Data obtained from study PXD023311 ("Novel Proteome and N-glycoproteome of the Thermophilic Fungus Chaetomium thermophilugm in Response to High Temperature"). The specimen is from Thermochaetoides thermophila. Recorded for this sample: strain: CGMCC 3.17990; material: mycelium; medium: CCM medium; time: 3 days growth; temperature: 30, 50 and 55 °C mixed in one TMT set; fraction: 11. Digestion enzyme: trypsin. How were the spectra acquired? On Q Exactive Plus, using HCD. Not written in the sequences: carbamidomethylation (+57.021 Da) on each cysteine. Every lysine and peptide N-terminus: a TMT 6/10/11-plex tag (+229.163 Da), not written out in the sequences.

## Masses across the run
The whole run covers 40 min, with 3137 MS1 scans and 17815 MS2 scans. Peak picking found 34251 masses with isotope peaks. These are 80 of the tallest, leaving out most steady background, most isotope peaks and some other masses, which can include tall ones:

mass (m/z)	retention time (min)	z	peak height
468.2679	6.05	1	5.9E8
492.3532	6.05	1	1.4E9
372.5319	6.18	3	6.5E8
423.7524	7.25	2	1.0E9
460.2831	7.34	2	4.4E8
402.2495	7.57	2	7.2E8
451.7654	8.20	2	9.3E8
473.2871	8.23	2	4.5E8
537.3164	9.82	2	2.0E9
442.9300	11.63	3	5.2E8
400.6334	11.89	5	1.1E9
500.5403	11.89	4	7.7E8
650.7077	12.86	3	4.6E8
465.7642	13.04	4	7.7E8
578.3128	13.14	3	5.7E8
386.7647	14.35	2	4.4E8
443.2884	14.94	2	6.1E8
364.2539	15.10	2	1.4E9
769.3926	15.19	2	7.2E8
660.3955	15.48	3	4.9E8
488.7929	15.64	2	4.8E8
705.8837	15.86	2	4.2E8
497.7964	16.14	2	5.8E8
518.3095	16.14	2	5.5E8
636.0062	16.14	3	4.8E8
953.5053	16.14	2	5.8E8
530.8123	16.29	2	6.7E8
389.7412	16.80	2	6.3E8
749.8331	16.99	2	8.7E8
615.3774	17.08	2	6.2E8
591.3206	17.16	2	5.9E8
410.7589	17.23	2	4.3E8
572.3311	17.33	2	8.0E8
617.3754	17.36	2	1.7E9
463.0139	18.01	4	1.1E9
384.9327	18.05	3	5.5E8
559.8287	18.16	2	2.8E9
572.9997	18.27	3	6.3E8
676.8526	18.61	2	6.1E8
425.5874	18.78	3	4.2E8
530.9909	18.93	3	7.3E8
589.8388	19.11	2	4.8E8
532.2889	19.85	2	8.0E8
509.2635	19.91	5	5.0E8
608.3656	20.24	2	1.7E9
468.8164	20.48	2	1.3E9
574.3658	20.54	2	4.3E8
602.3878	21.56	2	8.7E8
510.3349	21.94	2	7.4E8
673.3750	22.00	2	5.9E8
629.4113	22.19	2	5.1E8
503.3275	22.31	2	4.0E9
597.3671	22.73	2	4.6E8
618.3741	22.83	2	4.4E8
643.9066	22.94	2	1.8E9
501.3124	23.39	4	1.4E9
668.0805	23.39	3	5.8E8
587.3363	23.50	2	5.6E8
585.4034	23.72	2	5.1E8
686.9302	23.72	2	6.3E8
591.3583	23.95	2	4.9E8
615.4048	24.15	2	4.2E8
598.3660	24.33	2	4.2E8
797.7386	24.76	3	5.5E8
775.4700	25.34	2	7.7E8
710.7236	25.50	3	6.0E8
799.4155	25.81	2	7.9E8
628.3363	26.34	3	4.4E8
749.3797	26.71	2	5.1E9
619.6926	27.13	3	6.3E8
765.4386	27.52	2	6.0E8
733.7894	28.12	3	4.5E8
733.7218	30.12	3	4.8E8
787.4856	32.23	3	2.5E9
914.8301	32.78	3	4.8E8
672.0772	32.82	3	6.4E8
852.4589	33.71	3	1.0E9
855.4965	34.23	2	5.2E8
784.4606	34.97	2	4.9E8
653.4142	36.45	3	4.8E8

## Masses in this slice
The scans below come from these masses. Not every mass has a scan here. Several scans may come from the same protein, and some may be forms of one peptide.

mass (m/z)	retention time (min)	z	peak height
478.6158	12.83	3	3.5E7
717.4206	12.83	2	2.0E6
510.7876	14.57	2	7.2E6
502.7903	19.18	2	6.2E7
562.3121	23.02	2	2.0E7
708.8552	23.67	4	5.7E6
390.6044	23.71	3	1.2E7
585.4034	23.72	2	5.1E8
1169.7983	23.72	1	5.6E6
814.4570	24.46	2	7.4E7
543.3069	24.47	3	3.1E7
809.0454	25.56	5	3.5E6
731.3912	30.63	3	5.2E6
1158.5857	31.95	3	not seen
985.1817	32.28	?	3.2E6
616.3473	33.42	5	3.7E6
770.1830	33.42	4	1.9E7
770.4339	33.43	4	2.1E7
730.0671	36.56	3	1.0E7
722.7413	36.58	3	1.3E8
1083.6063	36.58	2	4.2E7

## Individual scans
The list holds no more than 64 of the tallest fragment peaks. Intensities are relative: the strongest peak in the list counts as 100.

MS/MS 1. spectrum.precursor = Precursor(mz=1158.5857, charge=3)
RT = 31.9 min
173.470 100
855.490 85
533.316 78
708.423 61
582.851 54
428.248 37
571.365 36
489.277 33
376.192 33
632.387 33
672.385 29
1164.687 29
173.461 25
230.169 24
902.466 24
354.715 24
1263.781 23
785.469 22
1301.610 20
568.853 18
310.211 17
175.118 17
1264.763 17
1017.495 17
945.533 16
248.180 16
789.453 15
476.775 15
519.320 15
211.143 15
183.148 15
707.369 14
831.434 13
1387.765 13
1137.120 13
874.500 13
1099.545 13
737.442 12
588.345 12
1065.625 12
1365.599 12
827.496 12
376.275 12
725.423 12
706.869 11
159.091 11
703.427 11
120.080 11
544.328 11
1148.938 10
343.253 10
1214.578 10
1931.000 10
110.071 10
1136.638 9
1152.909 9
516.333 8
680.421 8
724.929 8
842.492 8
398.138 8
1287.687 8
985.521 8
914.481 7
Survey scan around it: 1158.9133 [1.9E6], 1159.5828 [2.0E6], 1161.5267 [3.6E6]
Proposed sequence: LIDHFPLVVWQTGSGTQSNM(+15.99)N(+0.98)ANEVISNR 0.80; alternatively LIDHFPLVVWQTGSGTQSNM(+15.99)NANEVISNR as its M+1 isotope 0.10
A deamidated peptide is hard to tell from a heavier isotope of the unmodified one.
Annotated peaks under the best match:
173.470 100 [n/a]
855.490 85 [b5]
533.316 78 [b7 2+]
708.423 61 [b4]
582.851 54 [b8 2+]
428.248 37 [b5 2+]
571.365 36 [b3]
489.277 33 [y4]
376.192 33 [y3]
632.387 33 [b9 2+]
672.385 29 [n/a]
1164.687 29 [b8]
173.461 25 [n/a]
230.169 24 [intact tag]
902.466 24 [y8]
354.715 24 [b4 2+]
1263.781 23 [n/a]
785.469 22 [n/a]
1301.610 20 [y24-NH3 2+]
568.853 18 [n/a]
310.211 17 [int. PLV]
175.118 17 [y1]
1264.763 17 [n/a]
1017.495 17 [y9]
945.533 16 [n/a]
248.180 16 [n/a]
789.453 15 [b11 2+]
476.775 15 [b6 2+]
519.320 15 [n/a]
211.143 15 [int. PL]
183.148 15 [int. PL-CO]
707.369 14 [n/a]
831.434 13 [y7]
1387.765 13 [n/a]
1137.120 13 [n/a]
874.500 13 [n/a]
1099.545 13 [n/a]
737.442 12 [n/a]
588.345 12 [y5]
1065.625 12 [b7]
1365.599 12 [y12]
827.496 12 [a5]
376.275 12 [n/a]
725.423 12 [b10 2+]
706.869 11 [n/a]
159.091 11 [imm. W]
703.427 11 [n/a]
120.080 11 [imm. F]
544.328 11 [n/a]
1148.938 10 [n/a]
343.253 10 [b1]
1214.578 10 [y11-CH4SO]
1931.000 10 [n/a]
110.071 10 [imm. H]
1136.638 9 [n/a]
1152.909 9 [precursor-NH3 3+]
516.333 8 [n/a]
680.421 8 [n/a]
724.929 8 [n/a]
842.492 8 [n/a]
398.138 8 [n/a]
1287.687 8 [n/a]
985.521 8 [n/a]
914.481 7 [n/a]

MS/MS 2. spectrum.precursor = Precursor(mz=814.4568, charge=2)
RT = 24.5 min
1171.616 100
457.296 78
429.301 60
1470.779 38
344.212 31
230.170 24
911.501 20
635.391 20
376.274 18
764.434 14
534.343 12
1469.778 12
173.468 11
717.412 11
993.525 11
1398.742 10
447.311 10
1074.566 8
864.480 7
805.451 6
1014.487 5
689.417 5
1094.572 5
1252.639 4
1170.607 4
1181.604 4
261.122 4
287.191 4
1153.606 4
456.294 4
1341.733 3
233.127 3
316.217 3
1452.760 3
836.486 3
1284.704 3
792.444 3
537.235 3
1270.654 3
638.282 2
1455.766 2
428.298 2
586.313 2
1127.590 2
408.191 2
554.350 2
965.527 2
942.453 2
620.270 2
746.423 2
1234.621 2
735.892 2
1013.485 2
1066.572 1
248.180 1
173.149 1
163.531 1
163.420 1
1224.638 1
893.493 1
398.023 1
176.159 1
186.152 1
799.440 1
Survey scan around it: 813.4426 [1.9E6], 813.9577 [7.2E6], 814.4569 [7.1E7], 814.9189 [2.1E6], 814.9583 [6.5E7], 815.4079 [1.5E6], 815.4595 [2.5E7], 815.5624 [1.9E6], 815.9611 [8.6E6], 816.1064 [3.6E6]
Proposed sequence: GGIPYFETSAK 0.99
Annotated peaks:
1171.616 100 [y8]
457.296 78 [b3]
429.301 60 [a3]
1470.779 38 [n/a]
344.212 31 [b2]
230.170 24 [intact tag]
911.501 20 [y6]
635.391 20 [y4]
376.274 18 [y1]
764.434 14 [y5]
534.343 12 [y3]
1469.778 12 [n/a]
173.468 11 [n/a]
717.412 11 [b5]
993.525 11 [b7]
1398.742 10 [n/a]
447.311 10 [y2]
1074.566 8 [y7]
864.480 7 [b6]
805.451 6 [precursor-H2O 2+]
1014.487 5 [n/a]
689.417 5 [a5]
1094.572 5 [b8]
1252.639 4 [b10]
1170.607 4 [n/a]
1181.604 4 [b9]
261.122 4 [int. PY]
287.191 4 [b1]
1153.606 4 [y8-H2O]
456.294 4 [n/a]
1341.733 3 [y10]
233.127 3 [int. PY-CO]
316.217 3 [a2]
1452.760 3 [n/a]
836.486 3 [a6]
1284.704 3 [y9]
792.444 3 [n/a]
537.235 3 [int. PYFE]
1270.654 3 [n/a]
638.282 2 [int. PYFET]
1455.766 2 [n/a]
428.298 2 [n/a]
586.313 2 [y8 2+]
1127.590 2 [n/a]
408.191 2 [int. PYF]
554.350 2 [b4]
965.527 2 [a7]
942.453 2 [n/a]
620.270 2 [n/a]
746.423 2 [y5-H2O]
1234.621 2 [b10-H2O]
735.892 2 [n/a]
1013.485 2 [n/a]
1066.572 1 [a8]
248.180 1 [n/a]
173.149 1 [n/a]
163.531 1 [n/a]
163.420 1 [n/a]
1224.638 1 [a10]
893.493 1 [y6-H2O]
398.023 1 [n/a]
176.159 1 [n/a]
186.152 1 [n/a]
799.440 1 [n/a]

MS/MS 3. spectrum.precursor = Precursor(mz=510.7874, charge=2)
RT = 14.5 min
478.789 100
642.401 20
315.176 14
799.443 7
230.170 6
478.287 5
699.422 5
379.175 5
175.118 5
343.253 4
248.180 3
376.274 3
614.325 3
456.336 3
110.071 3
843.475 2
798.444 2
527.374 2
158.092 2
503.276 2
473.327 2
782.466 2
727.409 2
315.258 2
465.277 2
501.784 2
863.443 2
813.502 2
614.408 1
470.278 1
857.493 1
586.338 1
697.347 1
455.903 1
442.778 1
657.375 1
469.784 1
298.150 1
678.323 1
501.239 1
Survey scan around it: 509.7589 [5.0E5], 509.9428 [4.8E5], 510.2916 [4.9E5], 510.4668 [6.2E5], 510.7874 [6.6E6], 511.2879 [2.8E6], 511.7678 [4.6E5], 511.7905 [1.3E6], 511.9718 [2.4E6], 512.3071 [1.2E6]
Proposed sequence: LLADGM(+15.99)R 0.99
Annotated peaks:
478.789 100 [precursor-CH4SO 2+]
642.401 20 [b4]
315.176 14 [y3-CH4SO]
799.443 7 [n/a]
230.170 6 [intact tag]
478.287 5 [n/a]
699.422 5 [b5]
379.175 5 [y3]
175.118 5 [y1]
343.253 4 [b1]
248.180 3 [n/a]
376.274 3 [n/a]
614.325 3 [y6-CH4SO]
456.336 3 [b2]
110.071 3 [n/a]
843.475 2 [n/a]
798.444 2 [n/a]
527.374 2 [b3]
158.092 2 [y1-NH3]
503.276 2 [n/a]
473.327 2 [n/a]
782.466 2 [n/a]
727.409 2 [n/a]
315.258 2 [a1]
465.277 2 [n/a]
501.784 2 [precursor-H2O 2+]
863.443 2 [n/a]
813.502 2 [n/a]
614.408 1 [a4]
470.278 1 [n/a]
857.493 1 [n/a]
586.338 1 [n/a]
697.347 1 [n/a]
455.903 1 [n/a]
442.778 1 [n/a]
657.375 1 [n/a]
469.784 1 [n/a]
298.150 1 [n/a]
678.323 1 [y6]
501.239 1 [y5-CH4SO]

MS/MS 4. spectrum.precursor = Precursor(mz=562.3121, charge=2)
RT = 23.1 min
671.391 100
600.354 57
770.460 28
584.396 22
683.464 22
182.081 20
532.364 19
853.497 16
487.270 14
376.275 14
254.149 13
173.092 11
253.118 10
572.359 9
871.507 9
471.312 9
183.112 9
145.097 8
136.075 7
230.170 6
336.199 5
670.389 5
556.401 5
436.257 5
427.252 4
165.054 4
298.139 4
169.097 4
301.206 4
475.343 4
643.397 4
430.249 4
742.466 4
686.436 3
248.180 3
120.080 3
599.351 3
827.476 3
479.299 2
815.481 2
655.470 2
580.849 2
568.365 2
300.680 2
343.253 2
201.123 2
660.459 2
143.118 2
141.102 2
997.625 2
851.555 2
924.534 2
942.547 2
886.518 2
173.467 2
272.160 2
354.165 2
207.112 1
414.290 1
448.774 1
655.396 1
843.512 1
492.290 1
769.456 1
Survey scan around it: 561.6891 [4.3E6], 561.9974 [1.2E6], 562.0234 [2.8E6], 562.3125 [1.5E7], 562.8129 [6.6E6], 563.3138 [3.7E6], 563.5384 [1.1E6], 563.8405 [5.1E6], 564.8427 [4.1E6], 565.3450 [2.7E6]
Proposed sequence: AEGIAVTAY 0.99
Annotated peaks:
671.391 100 [b5]
600.354 57 [b4]
770.460 28 [b6]
584.396 22 [n/a]
683.464 22 [n/a]
182.081 20 [y1]
532.364 19 [n/a]
853.497 16 [b7-H2O]
487.270 14 [b3]
376.275 14 [n/a]
254.149 13 [int. AVT-H2O]
173.092 11 [int. TA]
253.118 10 [y2]
572.359 9 [a4]
871.507 9 [b7]
471.312 9 [n/a]
183.112 9 [int. VT-H2O]
145.097 8 [int. TA-CO]
136.075 7 [imm. Y]
230.170 6 [intact tag]
336.199 5 [n/a]
670.389 5 [n/a]
556.401 5 [n/a]
436.257 5 [n/a]
427.252 4 [n/a]
165.054 4 [n/a]
298.139 4 [n/a]
169.097 4 [n/a]
301.206 4 [b1]
475.343 4 [n/a]
643.397 4 [a5]
430.249 4 [b2]
742.466 4 [a6]
686.436 3 [n/a]
248.180 3 [n/a]
120.080 3 [n/a]
599.351 3 [n/a]
827.476 3 [n/a]
479.299 2 [n/a]
815.481 2 [n/a]
655.470 2 [n/a]
580.849 2 [n/a]
568.365 2 [n/a]
300.680 2 [n/a]
343.253 2 [n/a]
201.123 2 [int. VT]
660.459 2 [n/a]
143.118 2 [n/a]
141.102 2 [n/a]
997.625 2 [n/a]
851.555 2 [n/a]
924.534 2 [b8-H2O]
942.547 2 [b8]
886.518 2 [n/a]
173.467 2 [n/a]
272.160 2 [int. AVT]
354.165 2 [y3]
207.112 1 [n/a]
414.290 1 [n/a]
448.774 1 [n/a]
655.396 1 [n/a]
843.512 1 [a7]
492.290 1 [n/a]
769.456 1 [n/a]

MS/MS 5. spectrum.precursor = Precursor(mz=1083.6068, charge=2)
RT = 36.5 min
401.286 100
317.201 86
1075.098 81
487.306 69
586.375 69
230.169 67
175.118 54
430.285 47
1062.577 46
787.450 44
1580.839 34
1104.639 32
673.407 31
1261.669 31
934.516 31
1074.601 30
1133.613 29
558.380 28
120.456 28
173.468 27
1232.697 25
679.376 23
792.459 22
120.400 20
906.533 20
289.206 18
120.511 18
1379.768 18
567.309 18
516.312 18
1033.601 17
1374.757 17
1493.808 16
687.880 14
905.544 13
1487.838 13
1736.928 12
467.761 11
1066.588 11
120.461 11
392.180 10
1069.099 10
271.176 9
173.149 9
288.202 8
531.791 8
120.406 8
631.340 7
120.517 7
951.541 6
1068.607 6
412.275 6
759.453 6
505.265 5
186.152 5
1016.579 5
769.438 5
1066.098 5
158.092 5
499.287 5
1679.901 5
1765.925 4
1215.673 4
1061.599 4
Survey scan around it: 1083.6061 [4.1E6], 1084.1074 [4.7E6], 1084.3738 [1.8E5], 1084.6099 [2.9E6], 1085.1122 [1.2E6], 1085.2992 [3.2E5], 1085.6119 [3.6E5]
Proposed sequence: SIGVSNFQAQLLYDLLR 0.99
Annotated peaks:
401.286 100 [y3]
317.201 86 [b1]
1075.098 81 [precursor-NH3 2+]
487.306 69 [b3]
586.375 69 [b4]
230.169 67 [intact tag]
175.118 54 [y1]
430.285 47 [b2]
1062.577 46 [b8]
787.450 44 [b6]
1580.839 34 [y13]
1104.639 32 [y9]
673.407 31 [b5]
1261.669 31 [b10]
934.516 31 [b7]
1074.601 30 [precursor-H2O 2+]
1133.613 29 [b9]
558.380 28 [a4]
120.456 28 [n/a]
173.468 27 [n/a]
1232.697 25 [y10]
679.376 23 [y5]
792.459 22 [y6]
120.400 20 [n/a]
906.533 20 [n/a]
289.206 18 [a1]
120.511 18 [n/a]
1379.768 18 [y11]
567.309 18 [n/a]
516.312 18 [y4]
1033.601 17 [y8]
1374.757 17 [b11]
1493.808 16 [y12]
687.880 14 [n/a]
905.544 13 [y7]
1487.838 13 [b12]
1736.928 12 [y15]
467.761 11 [n/a]
1066.588 11 [n/a]
120.461 11 [n/a]
392.180 10 [int. LYD]
1069.099 10 [n/a]
271.176 9 [y2-NH3]
173.149 9 [n/a]
288.202 8 [y2]
531.791 8 [n/a]
120.406 8 [n/a]
631.340 7 [n/a]
120.517 7 [n/a]
951.541 6 [n/a]
1068.607 6 [n/a]
412.275 6 [b2-H2O]
759.453 6 [a6]
505.265 5 [int. LLYD]
186.152 5 [n/a]
1016.579 5 [y8-NH3]
769.438 5 [b6-H2O]
1066.098 5 [n/a]
158.092 5 [y1-NH3]
499.287 5 [y4-NH3]
1679.901 5 [y14]
1765.925 4 [b14]
1215.673 4 [y10-NH3]
1061.599 4 [n/a]

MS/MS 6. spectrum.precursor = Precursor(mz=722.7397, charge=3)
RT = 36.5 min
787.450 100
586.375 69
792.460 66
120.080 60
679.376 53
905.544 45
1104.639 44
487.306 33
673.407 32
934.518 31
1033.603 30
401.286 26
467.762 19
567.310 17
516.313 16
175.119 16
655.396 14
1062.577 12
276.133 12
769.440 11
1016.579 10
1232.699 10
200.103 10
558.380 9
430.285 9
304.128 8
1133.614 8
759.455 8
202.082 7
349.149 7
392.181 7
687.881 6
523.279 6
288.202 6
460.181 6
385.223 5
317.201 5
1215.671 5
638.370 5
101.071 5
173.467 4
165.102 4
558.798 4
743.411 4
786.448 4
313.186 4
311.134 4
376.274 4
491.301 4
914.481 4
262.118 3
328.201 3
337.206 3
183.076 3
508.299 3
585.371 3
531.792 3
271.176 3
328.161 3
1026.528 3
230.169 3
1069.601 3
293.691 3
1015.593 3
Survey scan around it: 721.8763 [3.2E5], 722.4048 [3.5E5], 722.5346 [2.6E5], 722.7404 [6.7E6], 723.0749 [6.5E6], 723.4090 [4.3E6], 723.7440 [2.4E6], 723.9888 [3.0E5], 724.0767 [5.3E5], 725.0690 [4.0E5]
The same neutral mass as scan 5, at another charge and at about the same time. The peaks in common include scan 5's y3, y4, y5, y6, y7, y8, y9 and y10.
Proposed sequence: SIGVSNFQAQLLYDLLR 0.99
Annotated peaks:
787.450 100 [b6]
586.375 69 [b4]
792.460 66 [y6]
120.080 60 [imm. F]
679.376 53 [y5]
905.544 45 [y7]
1104.639 44 [y9]
487.306 33 [b3]
673.407 32 [b5]
934.518 31 [b7]
1033.603 30 [y8]
401.286 26 [y3]
467.762 19 [n/a]
567.310 17 [n/a]
516.313 16 [y4]
175.119 16 [y1]
655.396 14 [b5-H2O]
1062.577 12 [b8]
276.133 12 [int. FQ]
769.440 11 [b6-H2O]
1016.579 10 [y8-NH3]
1232.699 10 [y10]
200.103 10 [int. QA]
558.380 9 [a4]
430.285 9 [b2]
304.128 8 [n/a]
1133.614 8 [b9]
759.455 8 [a6]
202.082 7 [int. SN]
349.149 7 [int. SNF]
392.181 7 [int. LYD]
687.881 6 [n/a]
523.279 6 [n/a]
288.202 6 [y2]
460.181 6 [n/a]
385.223 5 [n/a]
317.201 5 [b1]
1215.671 5 [y10-NH3]
638.370 5 [n/a]
101.071 5 [imm. Q]
173.467 4 [n/a]
165.102 4 [n/a]
558.798 4 [n/a]
743.411 4 [n/a]
786.448 4 [n/a]
313.186 4 [int. AQL]
311.134 4 [n/a]
376.274 4 [n/a]
491.301 4 [n/a]
914.481 4 [n/a]
262.118 3 [int. NF]
328.201 3 [n/a]
337.206 3 [n/a]
183.076 3 [n/a]
508.299 3 [y8-H2O 2+]
585.371 3 [n/a]
531.792 3 [n/a]
271.176 3 [y2-NH3]
328.161 3 [int. QAQ]
1026.528 3 [n/a]
230.169 3 [intact tag]
1069.601 3 [n/a]
293.691 3 [n/a]
1015.593 3 [y8-H2O]

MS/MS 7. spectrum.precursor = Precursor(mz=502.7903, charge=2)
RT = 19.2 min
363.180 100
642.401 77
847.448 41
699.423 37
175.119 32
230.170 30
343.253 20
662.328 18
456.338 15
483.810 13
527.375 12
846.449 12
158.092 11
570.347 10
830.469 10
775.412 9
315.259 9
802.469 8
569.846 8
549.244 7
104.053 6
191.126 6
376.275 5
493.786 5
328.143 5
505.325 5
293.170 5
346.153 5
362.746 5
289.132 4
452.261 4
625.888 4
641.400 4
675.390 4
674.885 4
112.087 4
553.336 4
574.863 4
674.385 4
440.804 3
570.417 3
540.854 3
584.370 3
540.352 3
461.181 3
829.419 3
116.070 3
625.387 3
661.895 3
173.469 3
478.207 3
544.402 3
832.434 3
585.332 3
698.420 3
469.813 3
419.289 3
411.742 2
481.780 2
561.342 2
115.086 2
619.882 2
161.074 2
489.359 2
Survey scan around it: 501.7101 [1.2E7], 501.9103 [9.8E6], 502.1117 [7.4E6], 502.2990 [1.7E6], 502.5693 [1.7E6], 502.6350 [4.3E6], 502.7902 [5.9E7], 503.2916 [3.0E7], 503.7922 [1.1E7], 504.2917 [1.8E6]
Against scan 3, this peptide measures about 15.99 Da lighter. The peaks in common include that scan's b1, b2, b3, b4, b5 and y1. Moved by the same mass: scan 3's y3 to 363.180, y6 to 662.328.
Proposed sequence: LLADGMR 0.99
Annotated peaks:
363.180 100 [y3]
642.401 77 [b4]
847.448 41 [n/a]
699.423 37 [b5]
175.119 32 [y1]
230.170 30 [intact tag]
343.253 20 [b1]
662.328 18 [y6]
456.338 15 [b2]
483.810 13 [n/a]
527.375 12 [b3]
846.449 12 [n/a]
158.092 11 [y1-NH3]
570.347 10 [n/a]
830.469 10 [b6]
775.412 9 [n/a]
315.259 9 [a1]
802.469 8 [a6]
569.846 8 [n/a]
549.244 7 [y5]
104.053 6 [imm. M]
191.126 6 [n/a]
376.275 5 [n/a]
493.786 5 [precursor-H2O 2+]
328.143 5 [n/a]
505.325 5 [n/a]
293.170 5 [n/a]
346.153 5 [y3-NH3]
362.746 5 [n/a]
289.132 4 [y2-NH3]
452.261 4 [n/a]
625.888 4 [n/a]
641.400 4 [n/a]
675.390 4 [n/a]
674.885 4 [n/a]
112.087 4 [imm. R-NH3]
553.336 4 [n/a]
574.863 4 [n/a]
674.385 4 [n/a]
440.804 3 [n/a]
570.417 3 [n/a]
540.854 3 [n/a]
584.370 3 [n/a]
540.352 3 [n/a]
461.181 3 [y4-NH3]
829.419 3 [n/a]
116.070 3 [n/a]
625.387 3 [n/a]
661.895 3 [n/a]
173.469 3 [n/a]
478.207 3 [y4]
544.402 3 [n/a]
832.434 3 [n/a]
585.332 3 [n/a]
698.420 3 [n/a]
469.813 3 [n/a]
419.289 3 [n/a]
411.742 2 [n/a]
481.780 2 [n/a]
561.342 2 [n/a]
115.086 2 [n/a]
619.882 2 [n/a]
161.074 2 [n/a]
489.359 2 [n/a]

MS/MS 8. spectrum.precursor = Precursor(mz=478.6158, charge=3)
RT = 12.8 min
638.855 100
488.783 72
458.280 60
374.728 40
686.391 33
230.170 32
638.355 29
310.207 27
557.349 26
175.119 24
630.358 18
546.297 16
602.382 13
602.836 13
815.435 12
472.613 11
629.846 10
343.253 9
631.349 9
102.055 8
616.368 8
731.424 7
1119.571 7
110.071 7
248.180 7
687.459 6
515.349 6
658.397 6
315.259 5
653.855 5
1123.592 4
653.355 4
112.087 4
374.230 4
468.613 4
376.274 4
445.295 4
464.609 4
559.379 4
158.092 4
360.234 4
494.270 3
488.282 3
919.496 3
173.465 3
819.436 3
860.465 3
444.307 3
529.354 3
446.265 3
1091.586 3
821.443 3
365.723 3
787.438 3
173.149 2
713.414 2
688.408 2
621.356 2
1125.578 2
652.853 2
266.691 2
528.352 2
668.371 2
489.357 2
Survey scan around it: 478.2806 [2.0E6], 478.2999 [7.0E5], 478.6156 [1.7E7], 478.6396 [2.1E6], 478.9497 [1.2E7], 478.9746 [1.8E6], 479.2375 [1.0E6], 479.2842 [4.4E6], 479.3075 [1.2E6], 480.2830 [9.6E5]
Proposed sequence: IDVEESKR 0.99
Annotated peaks:
638.855 100 [n/a]
488.783 72 [y6 2+]
458.280 60 [b2]
374.728 40 [y4 2+]
686.391 33 [b4]
230.170 32 [intact tag]
638.355 29 [n/a]
310.207 27 [y3 2+]
557.349 26 [b3]
175.119 24 [y1]
630.358 18 [b7 2+]
546.297 16 [y7 2+]
602.382 13 [y3-NH3]
602.836 13 [n/a]
815.435 12 [b5]
472.613 11 [precursor-H2O 3+]
629.846 10 [n/a]
343.253 9 [b1]
631.349 9 [n/a]
102.055 8 [imm. E]
616.368 8 [n/a]
731.424 7 [y4-NH3]
1119.571 7 [n/a]
110.071 7 [n/a]
248.180 7 [n/a]
687.459 6 [n/a]
515.349 6 [y2-NH3]
658.397 6 [a4]
315.259 5 [a1]
653.855 5 [n/a]
1123.592 4 [n/a]
653.355 4 [n/a]
112.087 4 [imm. R-NH3]
374.230 4 [n/a]
468.613 4 [n/a]
376.274 4 [n/a]
445.295 4 [int. SK]
464.609 4 [n/a]
559.379 4 [n/a]
158.092 4 [y1-NH3]
360.234 4 [n/a]
494.270 3 [n/a]
488.282 3 [n/a]
919.496 3 [n/a]
173.465 3 [n/a]
819.436 3 [n/a]
860.465 3 [y5-NH3]
444.307 3 [n/a]
529.354 3 [a3]
446.265 3 [n/a]
1091.586 3 [y7]
821.443 3 [n/a]
365.723 3 [y4-H2O 2+]
787.438 3 [a5]
173.149 2 [n/a]
713.414 2 [n/a]
688.408 2 [n/a]
621.356 2 [b7-H2O 2+]
1125.578 2 [n/a]
652.853 2 [n/a]
266.691 2 [y2 2+]
528.352 2 [n/a]
668.371 2 [n/a]
489.357 2 [n/a]

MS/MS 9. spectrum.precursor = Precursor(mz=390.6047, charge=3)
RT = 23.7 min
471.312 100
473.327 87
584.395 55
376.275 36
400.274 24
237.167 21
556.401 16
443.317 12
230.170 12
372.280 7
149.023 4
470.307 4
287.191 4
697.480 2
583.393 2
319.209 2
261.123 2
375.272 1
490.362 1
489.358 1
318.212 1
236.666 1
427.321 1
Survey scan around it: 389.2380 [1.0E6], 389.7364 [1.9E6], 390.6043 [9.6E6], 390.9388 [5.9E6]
Proposed sequence: GLAIIPK 0.99
Annotated peaks:
471.312 100 [b3]
473.327 87 [y2]
584.395 55 [b4]
376.275 36 [y1]
400.274 24 [b2]
237.167 21 [y2 2+]
556.401 16 [a4]
443.317 12 [a3]
230.170 12 [intact tag]
372.280 7 [a2]
149.023 4 [n/a]
470.307 4 [n/a]
287.191 4 [b1]
697.480 2 [b5]
583.393 2 [n/a]
319.209 2 [n/a]
261.123 2 [n/a]
375.272 1 [n/a]
490.362 1 [n/a]
489.358 1 [n/a]
318.212 1 [n/a]
236.666 1 [n/a]
427.321 1 [n/a]

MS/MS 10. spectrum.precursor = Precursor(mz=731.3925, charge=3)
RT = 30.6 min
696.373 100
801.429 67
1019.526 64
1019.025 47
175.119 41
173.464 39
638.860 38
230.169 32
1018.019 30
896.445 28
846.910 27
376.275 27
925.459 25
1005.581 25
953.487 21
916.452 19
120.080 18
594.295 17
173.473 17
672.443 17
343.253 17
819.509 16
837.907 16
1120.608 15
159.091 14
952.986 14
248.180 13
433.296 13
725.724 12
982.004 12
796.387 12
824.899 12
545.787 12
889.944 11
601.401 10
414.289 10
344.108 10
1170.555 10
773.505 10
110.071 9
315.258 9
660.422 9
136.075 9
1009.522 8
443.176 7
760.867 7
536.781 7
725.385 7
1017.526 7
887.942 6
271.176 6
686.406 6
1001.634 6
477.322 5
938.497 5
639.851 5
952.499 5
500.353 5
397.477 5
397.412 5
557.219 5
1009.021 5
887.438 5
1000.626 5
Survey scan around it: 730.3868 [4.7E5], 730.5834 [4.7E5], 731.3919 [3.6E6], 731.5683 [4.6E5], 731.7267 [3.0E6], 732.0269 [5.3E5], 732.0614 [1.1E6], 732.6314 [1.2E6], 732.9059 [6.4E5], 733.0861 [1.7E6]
Proposed sequence: LAGSQDDRDWFATVIIR 0.99
Annotated peaks:
696.373 100 [y11 2+]
801.429 67 [b6]
1019.526 64 [n/a]
1019.025 47 [n/a]
175.119 41 [y1]
173.464 39 [n/a]
638.860 38 [y10 2+]
230.169 32 [intact tag]
1018.019 30 [n/a]
896.445 28 [b14 2+]
846.910 27 [b13 2+]
376.275 27 [n/a]
925.459 25 [y16 2+]
1005.581 25 [y8]
953.487 21 [b15 2+ isotope]
916.452 19 [b7]
120.080 18 [imm. F]
594.295 17 [b9 2+]
173.473 17 [n/a]
672.443 17 [y6]
343.253 17 [b1]
819.509 16 [y7]
837.907 16 [b13-H2O 2+]
1120.608 15 [y9]
159.091 14 [imm. W]
952.986 14 [b15 2+]
248.180 13 [n/a]
433.296 13 [n/a]
725.724 12 [precursor-NH3 3+]
982.004 12 [n/a]
796.387 12 [b12 2+]
824.899 12 [n/a]
545.787 12 [n/a]
889.944 11 [y15 2+]
601.401 10 [y5]
414.289 10 [b2]
344.108 10 [n/a]
1170.555 10 [b9-NH3]
773.505 10 [n/a]
110.071 9 [n/a]
315.258 9 [a1]
660.422 9 [n/a]
136.075 9 [n/a]
1009.522 8 [b16 2+]
443.176 7 [n/a]
760.867 7 [b11 2+]
536.781 7 [b8 2+]
725.385 7 [precursor-H2O 3+]
1017.526 7 [n/a]
887.942 6 [b14-H2O 2+ isotope]
271.176 6 [y2-NH3]
686.406 6 [b5]
1001.634 6 [n/a]
477.322 5 [n/a]
938.497 5 [n/a]
639.851 5 [n/a]
952.499 5 [n/a]
500.353 5 [y4]
397.477 5 [n/a]
397.412 5 [n/a]
557.219 5 [n/a]
1009.021 5 [n/a]
887.438 5 [b14-H2O 2+]
1000.626 5 [n/a]

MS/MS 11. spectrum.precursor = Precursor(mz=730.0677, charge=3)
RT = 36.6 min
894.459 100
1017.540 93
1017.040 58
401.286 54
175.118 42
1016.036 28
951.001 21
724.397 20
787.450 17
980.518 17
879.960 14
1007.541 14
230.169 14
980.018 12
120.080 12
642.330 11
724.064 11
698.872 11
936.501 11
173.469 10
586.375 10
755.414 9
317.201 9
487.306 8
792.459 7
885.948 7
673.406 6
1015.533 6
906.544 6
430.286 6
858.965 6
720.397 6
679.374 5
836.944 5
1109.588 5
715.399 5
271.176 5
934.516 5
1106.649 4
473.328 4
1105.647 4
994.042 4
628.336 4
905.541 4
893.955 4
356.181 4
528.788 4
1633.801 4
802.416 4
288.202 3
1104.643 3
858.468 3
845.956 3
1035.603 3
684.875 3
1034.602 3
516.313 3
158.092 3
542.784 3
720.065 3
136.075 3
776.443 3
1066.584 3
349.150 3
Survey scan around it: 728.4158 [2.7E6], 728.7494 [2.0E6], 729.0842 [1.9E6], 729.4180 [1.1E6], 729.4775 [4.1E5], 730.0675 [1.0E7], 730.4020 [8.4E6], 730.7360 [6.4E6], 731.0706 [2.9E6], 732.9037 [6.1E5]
Proposed sequence: unknown

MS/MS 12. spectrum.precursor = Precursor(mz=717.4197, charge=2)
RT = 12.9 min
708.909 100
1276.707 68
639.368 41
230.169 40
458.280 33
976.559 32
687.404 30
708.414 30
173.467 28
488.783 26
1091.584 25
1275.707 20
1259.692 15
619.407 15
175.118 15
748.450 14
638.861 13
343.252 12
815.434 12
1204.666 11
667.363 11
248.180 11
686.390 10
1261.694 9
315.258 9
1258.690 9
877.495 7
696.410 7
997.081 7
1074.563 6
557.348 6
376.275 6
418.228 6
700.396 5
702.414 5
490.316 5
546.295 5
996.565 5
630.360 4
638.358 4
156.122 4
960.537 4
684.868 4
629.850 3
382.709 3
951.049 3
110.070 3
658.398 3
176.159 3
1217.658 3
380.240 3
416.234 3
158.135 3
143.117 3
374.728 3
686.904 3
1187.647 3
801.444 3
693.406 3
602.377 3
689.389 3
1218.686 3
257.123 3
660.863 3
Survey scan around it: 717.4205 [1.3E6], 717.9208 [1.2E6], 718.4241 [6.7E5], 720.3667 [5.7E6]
The same neutral mass as scan 8, at another charge and at about the same time. Shared peaks include scan 8's b4, b5, b7 2+, y1, y4 2+, y6 2+, y7 and y7 2+.
Proposed sequence: IDVEESKR 0.99
Annotated peaks:
708.909 100 [precursor-NH3 2+]
1276.707 68 [n/a]
639.368 41 [n/a]
230.169 40 [intact tag]
458.280 33 [b2]
976.559 32 [y6]
687.404 30 [n/a]
708.414 30 [precursor-H2O 2+]
173.467 28 [n/a]
488.783 26 [y6 2+]
1091.584 25 [y7]
1275.707 20 [n/a]
1259.692 15 [n/a]
619.407 15 [y3]
175.118 15 [y1]
748.450 14 [y4]
638.861 13 [n/a]
343.252 12 [b1]
815.434 12 [b5]
1204.666 11 [n/a]
667.363 11 [n/a]
248.180 11 [n/a]
686.390 10 [b4]
1261.694 9 [n/a]
315.258 9 [a1]
1258.690 9 [n/a]
877.495 7 [y5]
696.410 7 [n/a]
997.081 7 [n/a]
1074.563 6 [y7-NH3]
557.348 6 [b3]
376.275 6 [n/a]
418.228 6 [n/a]
700.396 5 [n/a]
702.414 5 [n/a]
490.316 5 [n/a]
546.295 5 [y7 2+]
996.565 5 [n/a]
630.360 4 [b7 2+]
638.358 4 [n/a]
156.122 4 [n/a]
960.537 4 [n/a]
684.868 4 [n/a]
629.850 3 [n/a]
382.709 3 [n/a]
951.049 3 [n/a]
110.070 3 [n/a]
658.398 3 [a4]
176.159 3 [n/a]
1217.658 3 [n/a]
380.240 3 [n/a]
416.234 3 [n/a]
158.135 3 [n/a]
143.117 3 [n/a]
374.728 3 [y4 2+]
686.904 3 [n/a]
1187.647 3 [n/a]
801.444 3 [n/a]
693.406 3 [n/a]
602.377 3 [y3-NH3]
689.389 3 [n/a]
1218.686 3 [n/a]
257.123 3 [n/a]
660.863 3 [n/a]

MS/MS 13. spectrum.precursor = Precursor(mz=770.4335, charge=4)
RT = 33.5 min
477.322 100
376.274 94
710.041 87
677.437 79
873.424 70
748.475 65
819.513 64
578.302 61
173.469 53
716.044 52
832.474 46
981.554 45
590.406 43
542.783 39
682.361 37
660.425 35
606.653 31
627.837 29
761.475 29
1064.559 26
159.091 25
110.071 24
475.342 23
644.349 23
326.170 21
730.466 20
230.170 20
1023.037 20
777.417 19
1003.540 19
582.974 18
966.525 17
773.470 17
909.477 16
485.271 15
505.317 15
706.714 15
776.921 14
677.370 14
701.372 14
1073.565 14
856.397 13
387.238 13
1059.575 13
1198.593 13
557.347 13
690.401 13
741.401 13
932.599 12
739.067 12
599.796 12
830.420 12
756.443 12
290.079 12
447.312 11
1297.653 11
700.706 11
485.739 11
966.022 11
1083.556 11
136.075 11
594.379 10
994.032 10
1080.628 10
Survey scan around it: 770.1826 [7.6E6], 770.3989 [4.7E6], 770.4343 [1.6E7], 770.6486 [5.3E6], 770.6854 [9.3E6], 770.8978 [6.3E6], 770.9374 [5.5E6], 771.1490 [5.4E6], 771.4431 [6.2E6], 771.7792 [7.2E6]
Proposed sequence: FEALAAHDAVVQAHGALNTLAASLTK as its M+1 isotope 0.99
Annotated peaks:
477.322 100 [y2]
376.274 94 [y1]
710.041 87 [n/a]
677.437 79 [y4]
873.424 70 [n/a]
748.475 65 [y5]
819.513 64 [y6]
578.302 61 [b9 2+]
173.469 53 [n/a]
716.044 52 [b19 3+]
832.474 46 [b6]
981.554 45 [n/a]
590.406 43 [y3]
542.783 39 [b8 2+]
682.361 37 [b18 3+]
660.425 35 [n/a]
606.653 31 [b16 3+]
627.837 29 [b10 2+]
761.475 29 [n/a]
1064.559 26 [b19-H2O 2+]
159.091 25 [n/a]
110.071 24 [imm. H]
475.342 23 [n/a]
644.349 23 [b17 3+]
326.170 21 [n/a]
730.466 20 [y5-H2O]
230.170 20 [intact tag]
1023.037 20 [b18 2+]
777.417 19 [b21 3+]
1003.540 19 [n/a]
582.974 18 [b15 3+]
966.525 17 [b17 2+ isotope]
773.470 17 [n/a]
909.477 16 [b16 2+]
485.271 15 [b7 2+]
505.317 15 [n/a]
706.714 15 [n/a]
776.921 14 [b13 2+]
677.370 14 [b11 2+]
701.372 14 [n/a]
1073.565 14 [b19 2+]
856.397 13 [n/a]
387.238 13 [n/a]
1059.575 13 [n/a]
1198.593 13 [n/a]
557.347 13 [n/a]
690.401 13 [b4]
741.401 13 [b12 2+]
932.599 12 [y7]
739.067 12 [n/a]
599.796 12 [n/a]
830.420 12 [n/a]
756.443 12 [n/a]
290.079 12 [n/a]
447.312 11 [n/a]
1297.653 11 [n/a]
700.706 11 [n/a]
485.739 11 [n/a]
966.022 11 [b17 2+]
1083.556 11 [n/a]
136.075 11 [n/a]
594.379 10 [n/a]
994.032 10 [n/a]
1080.628 10 [n/a]

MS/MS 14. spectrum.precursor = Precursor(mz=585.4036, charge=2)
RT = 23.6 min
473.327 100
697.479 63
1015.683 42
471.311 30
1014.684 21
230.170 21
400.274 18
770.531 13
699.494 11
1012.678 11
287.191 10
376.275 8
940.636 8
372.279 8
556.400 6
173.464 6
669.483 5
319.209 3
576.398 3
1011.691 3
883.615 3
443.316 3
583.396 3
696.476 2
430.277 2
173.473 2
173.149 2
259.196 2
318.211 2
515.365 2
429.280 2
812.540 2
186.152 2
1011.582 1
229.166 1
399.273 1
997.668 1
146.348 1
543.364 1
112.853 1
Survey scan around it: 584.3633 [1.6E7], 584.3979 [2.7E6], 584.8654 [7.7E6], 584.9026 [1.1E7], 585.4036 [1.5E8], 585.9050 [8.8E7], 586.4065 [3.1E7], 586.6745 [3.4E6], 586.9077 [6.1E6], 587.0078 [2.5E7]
The same neutral mass as scan 9, in a different charge state and at about the same time. Recurring here: that scan's b1, b2, b3, b5, y1 and y2.
Proposed sequence: GLAIIPK 0.95
Annotated peaks:
473.327 100 [y2]
697.479 63 [b5]
1015.683 42 [n/a]
471.311 30 [b3]
1014.684 21 [n/a]
230.170 21 [intact tag]
400.274 18 [b2]
770.531 13 [y5]
699.494 11 [y4]
1012.678 11 [n/a]
287.191 10 [b1]
376.275 8 [y1]
940.636 8 [n/a]
372.279 8 [a2]
556.400 6 [n/a]
173.464 6 [n/a]
669.483 5 [a5]
319.209 3 [n/a]
576.398 3 [precursor-H2O 2+]
1011.691 3 [n/a]
883.615 3 [y6]
443.316 3 [a3]
583.396 3 [n/a]
696.476 2 [n/a]
430.277 2 [n/a]
173.473 2 [n/a]
173.149 2 [n/a]
259.196 2 [a1]
318.211 2 [n/a]
515.365 2 [n/a]
429.280 2 [n/a]
812.540 2 [n/a]
186.152 2 [n/a]
1011.582 1 [n/a]
229.166 1 [n/a]
399.273 1 [n/a]
997.668 1 [n/a]
146.348 1 [n/a]
543.364 1 [n/a]
112.853 1 [n/a]

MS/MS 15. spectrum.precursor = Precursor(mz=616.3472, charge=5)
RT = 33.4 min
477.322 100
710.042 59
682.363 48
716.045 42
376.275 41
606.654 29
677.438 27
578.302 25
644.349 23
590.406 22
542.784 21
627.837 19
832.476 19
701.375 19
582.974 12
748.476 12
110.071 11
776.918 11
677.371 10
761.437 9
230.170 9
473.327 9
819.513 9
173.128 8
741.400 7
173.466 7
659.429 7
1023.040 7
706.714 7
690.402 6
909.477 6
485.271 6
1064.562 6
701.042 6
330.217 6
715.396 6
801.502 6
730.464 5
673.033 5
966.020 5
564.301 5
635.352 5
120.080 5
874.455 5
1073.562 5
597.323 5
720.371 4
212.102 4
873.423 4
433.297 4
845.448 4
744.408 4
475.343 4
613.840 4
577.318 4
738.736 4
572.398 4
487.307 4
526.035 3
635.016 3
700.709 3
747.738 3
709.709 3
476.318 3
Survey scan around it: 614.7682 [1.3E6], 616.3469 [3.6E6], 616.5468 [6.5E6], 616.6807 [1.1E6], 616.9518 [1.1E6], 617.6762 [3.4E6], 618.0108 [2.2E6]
Proposed sequence: FEALAAHDAVVQAHGALNTLAASLTK 0.99
Annotated peaks:
477.322 100 [y2]
710.042 59 [n/a]
682.363 48 [b18 3+]
716.045 42 [b19 3+]
376.275 41 [y1]
606.654 29 [b16 3+]
677.438 27 [y4]
578.302 25 [b9 2+]
644.349 23 [b17 3+]
590.406 22 [y3]
542.784 21 [b8 2+]
627.837 19 [b10 2+]
832.476 19 [b6]
701.375 19 [n/a]
582.974 12 [b15 3+]
748.476 12 [y5]
110.071 11 [imm. H]
776.918 11 [b13 2+]
677.371 10 [b11 2+]
761.437 9 [b5]
230.170 9 [intact tag]
473.327 9 [n/a]
819.513 9 [y6]
173.128 8 [n/a]
741.400 7 [b12 2+]
173.466 7 [n/a]
659.429 7 [y4-H2O]
1023.040 7 [b18 2+]
706.714 7 [n/a]
690.402 6 [b4]
909.477 6 [b16 2+]
485.271 6 [b7 2+]
1064.562 6 [b19-H2O 2+]
701.042 6 [n/a]
330.217 6 [y4-H2O 2+]
715.396 6 [n/a]
801.502 6 [y6-H2O]
730.464 5 [y5-H2O]
673.033 5 [n/a]
966.020 5 [b17 2+]
564.301 5 [n/a]
635.352 5 [n/a]
120.080 5 [imm. F]
874.455 5 [n/a]
1073.562 5 [b19 2+]
597.323 5 [n/a]
720.371 4 [n/a]
212.102 4 [n/a]
873.423 4 [n/a]
433.297 4 [n/a]
845.448 4 [b14 2+]
744.408 4 [n/a]
475.343 4 [n/a]
613.840 4 [n/a]
577.318 4 [b3]
738.736 4 [n/a]
572.398 4 [y3-H2O]
487.307 4 [n/a]
526.035 3 [n/a]
635.016 3 [n/a]
700.709 3 [n/a]
747.738 3 [n/a]
709.709 3 [n/a]
476.318 3 [n/a]

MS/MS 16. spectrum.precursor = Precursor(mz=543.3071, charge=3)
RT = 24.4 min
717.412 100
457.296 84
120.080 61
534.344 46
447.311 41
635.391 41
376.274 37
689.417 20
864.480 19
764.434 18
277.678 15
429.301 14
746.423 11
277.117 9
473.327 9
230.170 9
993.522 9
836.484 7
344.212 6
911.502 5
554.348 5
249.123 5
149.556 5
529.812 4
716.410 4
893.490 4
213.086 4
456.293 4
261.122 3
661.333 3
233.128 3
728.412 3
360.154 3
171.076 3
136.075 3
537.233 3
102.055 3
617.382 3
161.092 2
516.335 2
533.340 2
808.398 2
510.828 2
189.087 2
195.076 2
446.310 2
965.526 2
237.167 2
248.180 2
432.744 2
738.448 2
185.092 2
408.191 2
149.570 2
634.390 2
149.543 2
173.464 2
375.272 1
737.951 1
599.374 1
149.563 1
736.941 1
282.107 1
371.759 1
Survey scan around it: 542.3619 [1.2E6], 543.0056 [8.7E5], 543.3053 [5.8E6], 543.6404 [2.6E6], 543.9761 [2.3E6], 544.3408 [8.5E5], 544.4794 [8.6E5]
The same neutral mass as scan 2, in a different charge state and at about the same time. The peaks in common include scan 2's b6, b7, y1, y2, y3, y4, y5 and y6.
Proposed sequence: GGIPYFETSAK 0.99
Annotated peaks:
717.412 100 [b5]
457.296 84 [b3]
120.080 61 [imm. F]
534.344 46 [y3]
447.311 41 [y2]
635.391 41 [y4]
376.274 37 [y1]
689.417 20 [a5]
864.480 19 [b6]
764.434 18 [y5]
277.678 15 [n/a]
429.301 14 [a3]
746.423 11 [y5-H2O]
277.117 9 [int. FE]
473.327 9 [n/a]
230.170 9 [intact tag]
993.522 9 [b7]
836.484 7 [a6]
344.212 6 [b2]
911.502 5 [y6]
554.348 5 [b4]
249.123 5 [int. FE-CO]
149.556 5 [n/a]
529.812 4 [n/a]
716.410 4 [n/a]
893.490 4 [y6-H2O]
213.086 4 [n/a]
456.293 4 [n/a]
261.122 3 [int. PY]
661.333 3 [n/a]
233.128 3 [int. PY-CO]
728.412 3 [n/a]
360.154 3 [n/a]
171.076 3 [int. TS-H2O]
136.075 3 [imm. Y]
537.233 3 [int. PYFE]
102.055 3 [imm. E]
617.382 3 [y4-H2O]
161.092 2 [int. TS-CO]
516.335 2 [y3-H2O]
533.340 2 [n/a]
808.398 2 [n/a]
510.828 2 [n/a]
189.087 2 [int. TS]
195.076 2 [n/a]
446.310 2 [n/a]
965.526 2 [a7]
237.167 2 [n/a]
248.180 2 [n/a]
432.744 2 [n/a]
738.448 2 [n/a]
185.092 2 [n/a]
408.191 2 [int. PYF]
149.570 2 [n/a]
634.390 2 [n/a]
149.543 2 [n/a]
173.464 2 [n/a]
375.272 1 [n/a]
737.951 1 [n/a]
599.374 1 [n/a]
149.563 1 [n/a]
736.941 1 [n/a]
282.107 1 [n/a]
371.759 1 [n/a]

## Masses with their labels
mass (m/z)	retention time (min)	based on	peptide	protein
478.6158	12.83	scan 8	IDVEESKR	Rab small monomeric GTPase-like protein (G0SGE1)
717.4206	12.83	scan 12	IDVEESKR	Rab small monomeric GTPase-like protein (G0SGE1)
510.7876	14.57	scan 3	LLADGM(+15.99)R	fumarate hydratase (G0S168)
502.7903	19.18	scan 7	LLADGMR	fumarate hydratase (G0S168)
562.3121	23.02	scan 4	AEGIAVTAY	NAD(P)H-dependent D-xylose reductase-like protein (G0SCE7)
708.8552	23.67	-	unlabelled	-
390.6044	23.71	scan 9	GLAIIPK	NAD(P)H-dependent D-xylose reductase-like protein (G0SCE7)
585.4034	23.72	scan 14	GLAIIPK	NAD(P)H-dependent D-xylose reductase-like protein (G0SCE7)
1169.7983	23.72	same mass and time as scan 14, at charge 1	GLAIIPK	NAD(P)H-dependent D-xylose reductase-like protein (G0SCE7)
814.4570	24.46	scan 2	GGIPYFETSAK	Rab small monomeric GTPase-like protein (G0SGE1)
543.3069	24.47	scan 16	GGIPYFETSAK	Rab small monomeric GTPase-like protein (G0SGE1)
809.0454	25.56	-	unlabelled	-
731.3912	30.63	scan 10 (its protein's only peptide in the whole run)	LAGSQDDRDWFATVIIR	Putative cleavage and polyadenylation protein (G0SHT0) (rests on one peptide)
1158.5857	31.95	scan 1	LIDHFPLVVWQTGSGTQSNM(+15.99)N(+0.98)ANEVISNR (uncertain)	fumarate hydratase (G0S168)
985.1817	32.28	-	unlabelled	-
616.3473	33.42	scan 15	FEALAAHDAVVQAHGALNTLAASLTK	fumarate hydratase (G0S168)
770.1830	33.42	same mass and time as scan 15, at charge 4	FEALAAHDAVVQAHGALNTLAASLTK	fumarate hydratase (G0S168)
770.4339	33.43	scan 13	FEALAAHDAVVQAHGALNTLAASLTK as its M+1 isotope	fumarate hydratase (G0S168)
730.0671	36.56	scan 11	unlabelled	-
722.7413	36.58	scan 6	SIGVSNFQAQLLYDLLR	NAD(P)H-dependent D-xylose reductase-like protein (G0SCE7)
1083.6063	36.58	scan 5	SIGVSNFQAQLLYDLLR	NAD(P)H-dependent D-xylose reductase-like protein (G0SCE7)

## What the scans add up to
- Scans 1, 3, 7, 13 and 15: 3 peptides of fumarate hydratase (CTHT_0012530, G0S168, Chaetomium thermophilum). These scans cover residues 160-188, 342-367 and 452-458 of its 544 residues.
- Scans 2, 8, 12 and 16: 2 peptides of Rab small monomeric GTPase-like protein (CTHT_0065990, G0SGE1, Chaetomium thermophilum). These scans cover residues 127-134 and 149-159 of its 205 residues.
- Scans 4, 5, 6, 9 and 14: 3 peptides of NAD(P)H-dependent D-xylose reductase-like protein (CTHT_0056950, G0SCE7, Chaetomium thermophilum). These scans cover residues 165-181, 209-217 and 268-274 of its 325 residues.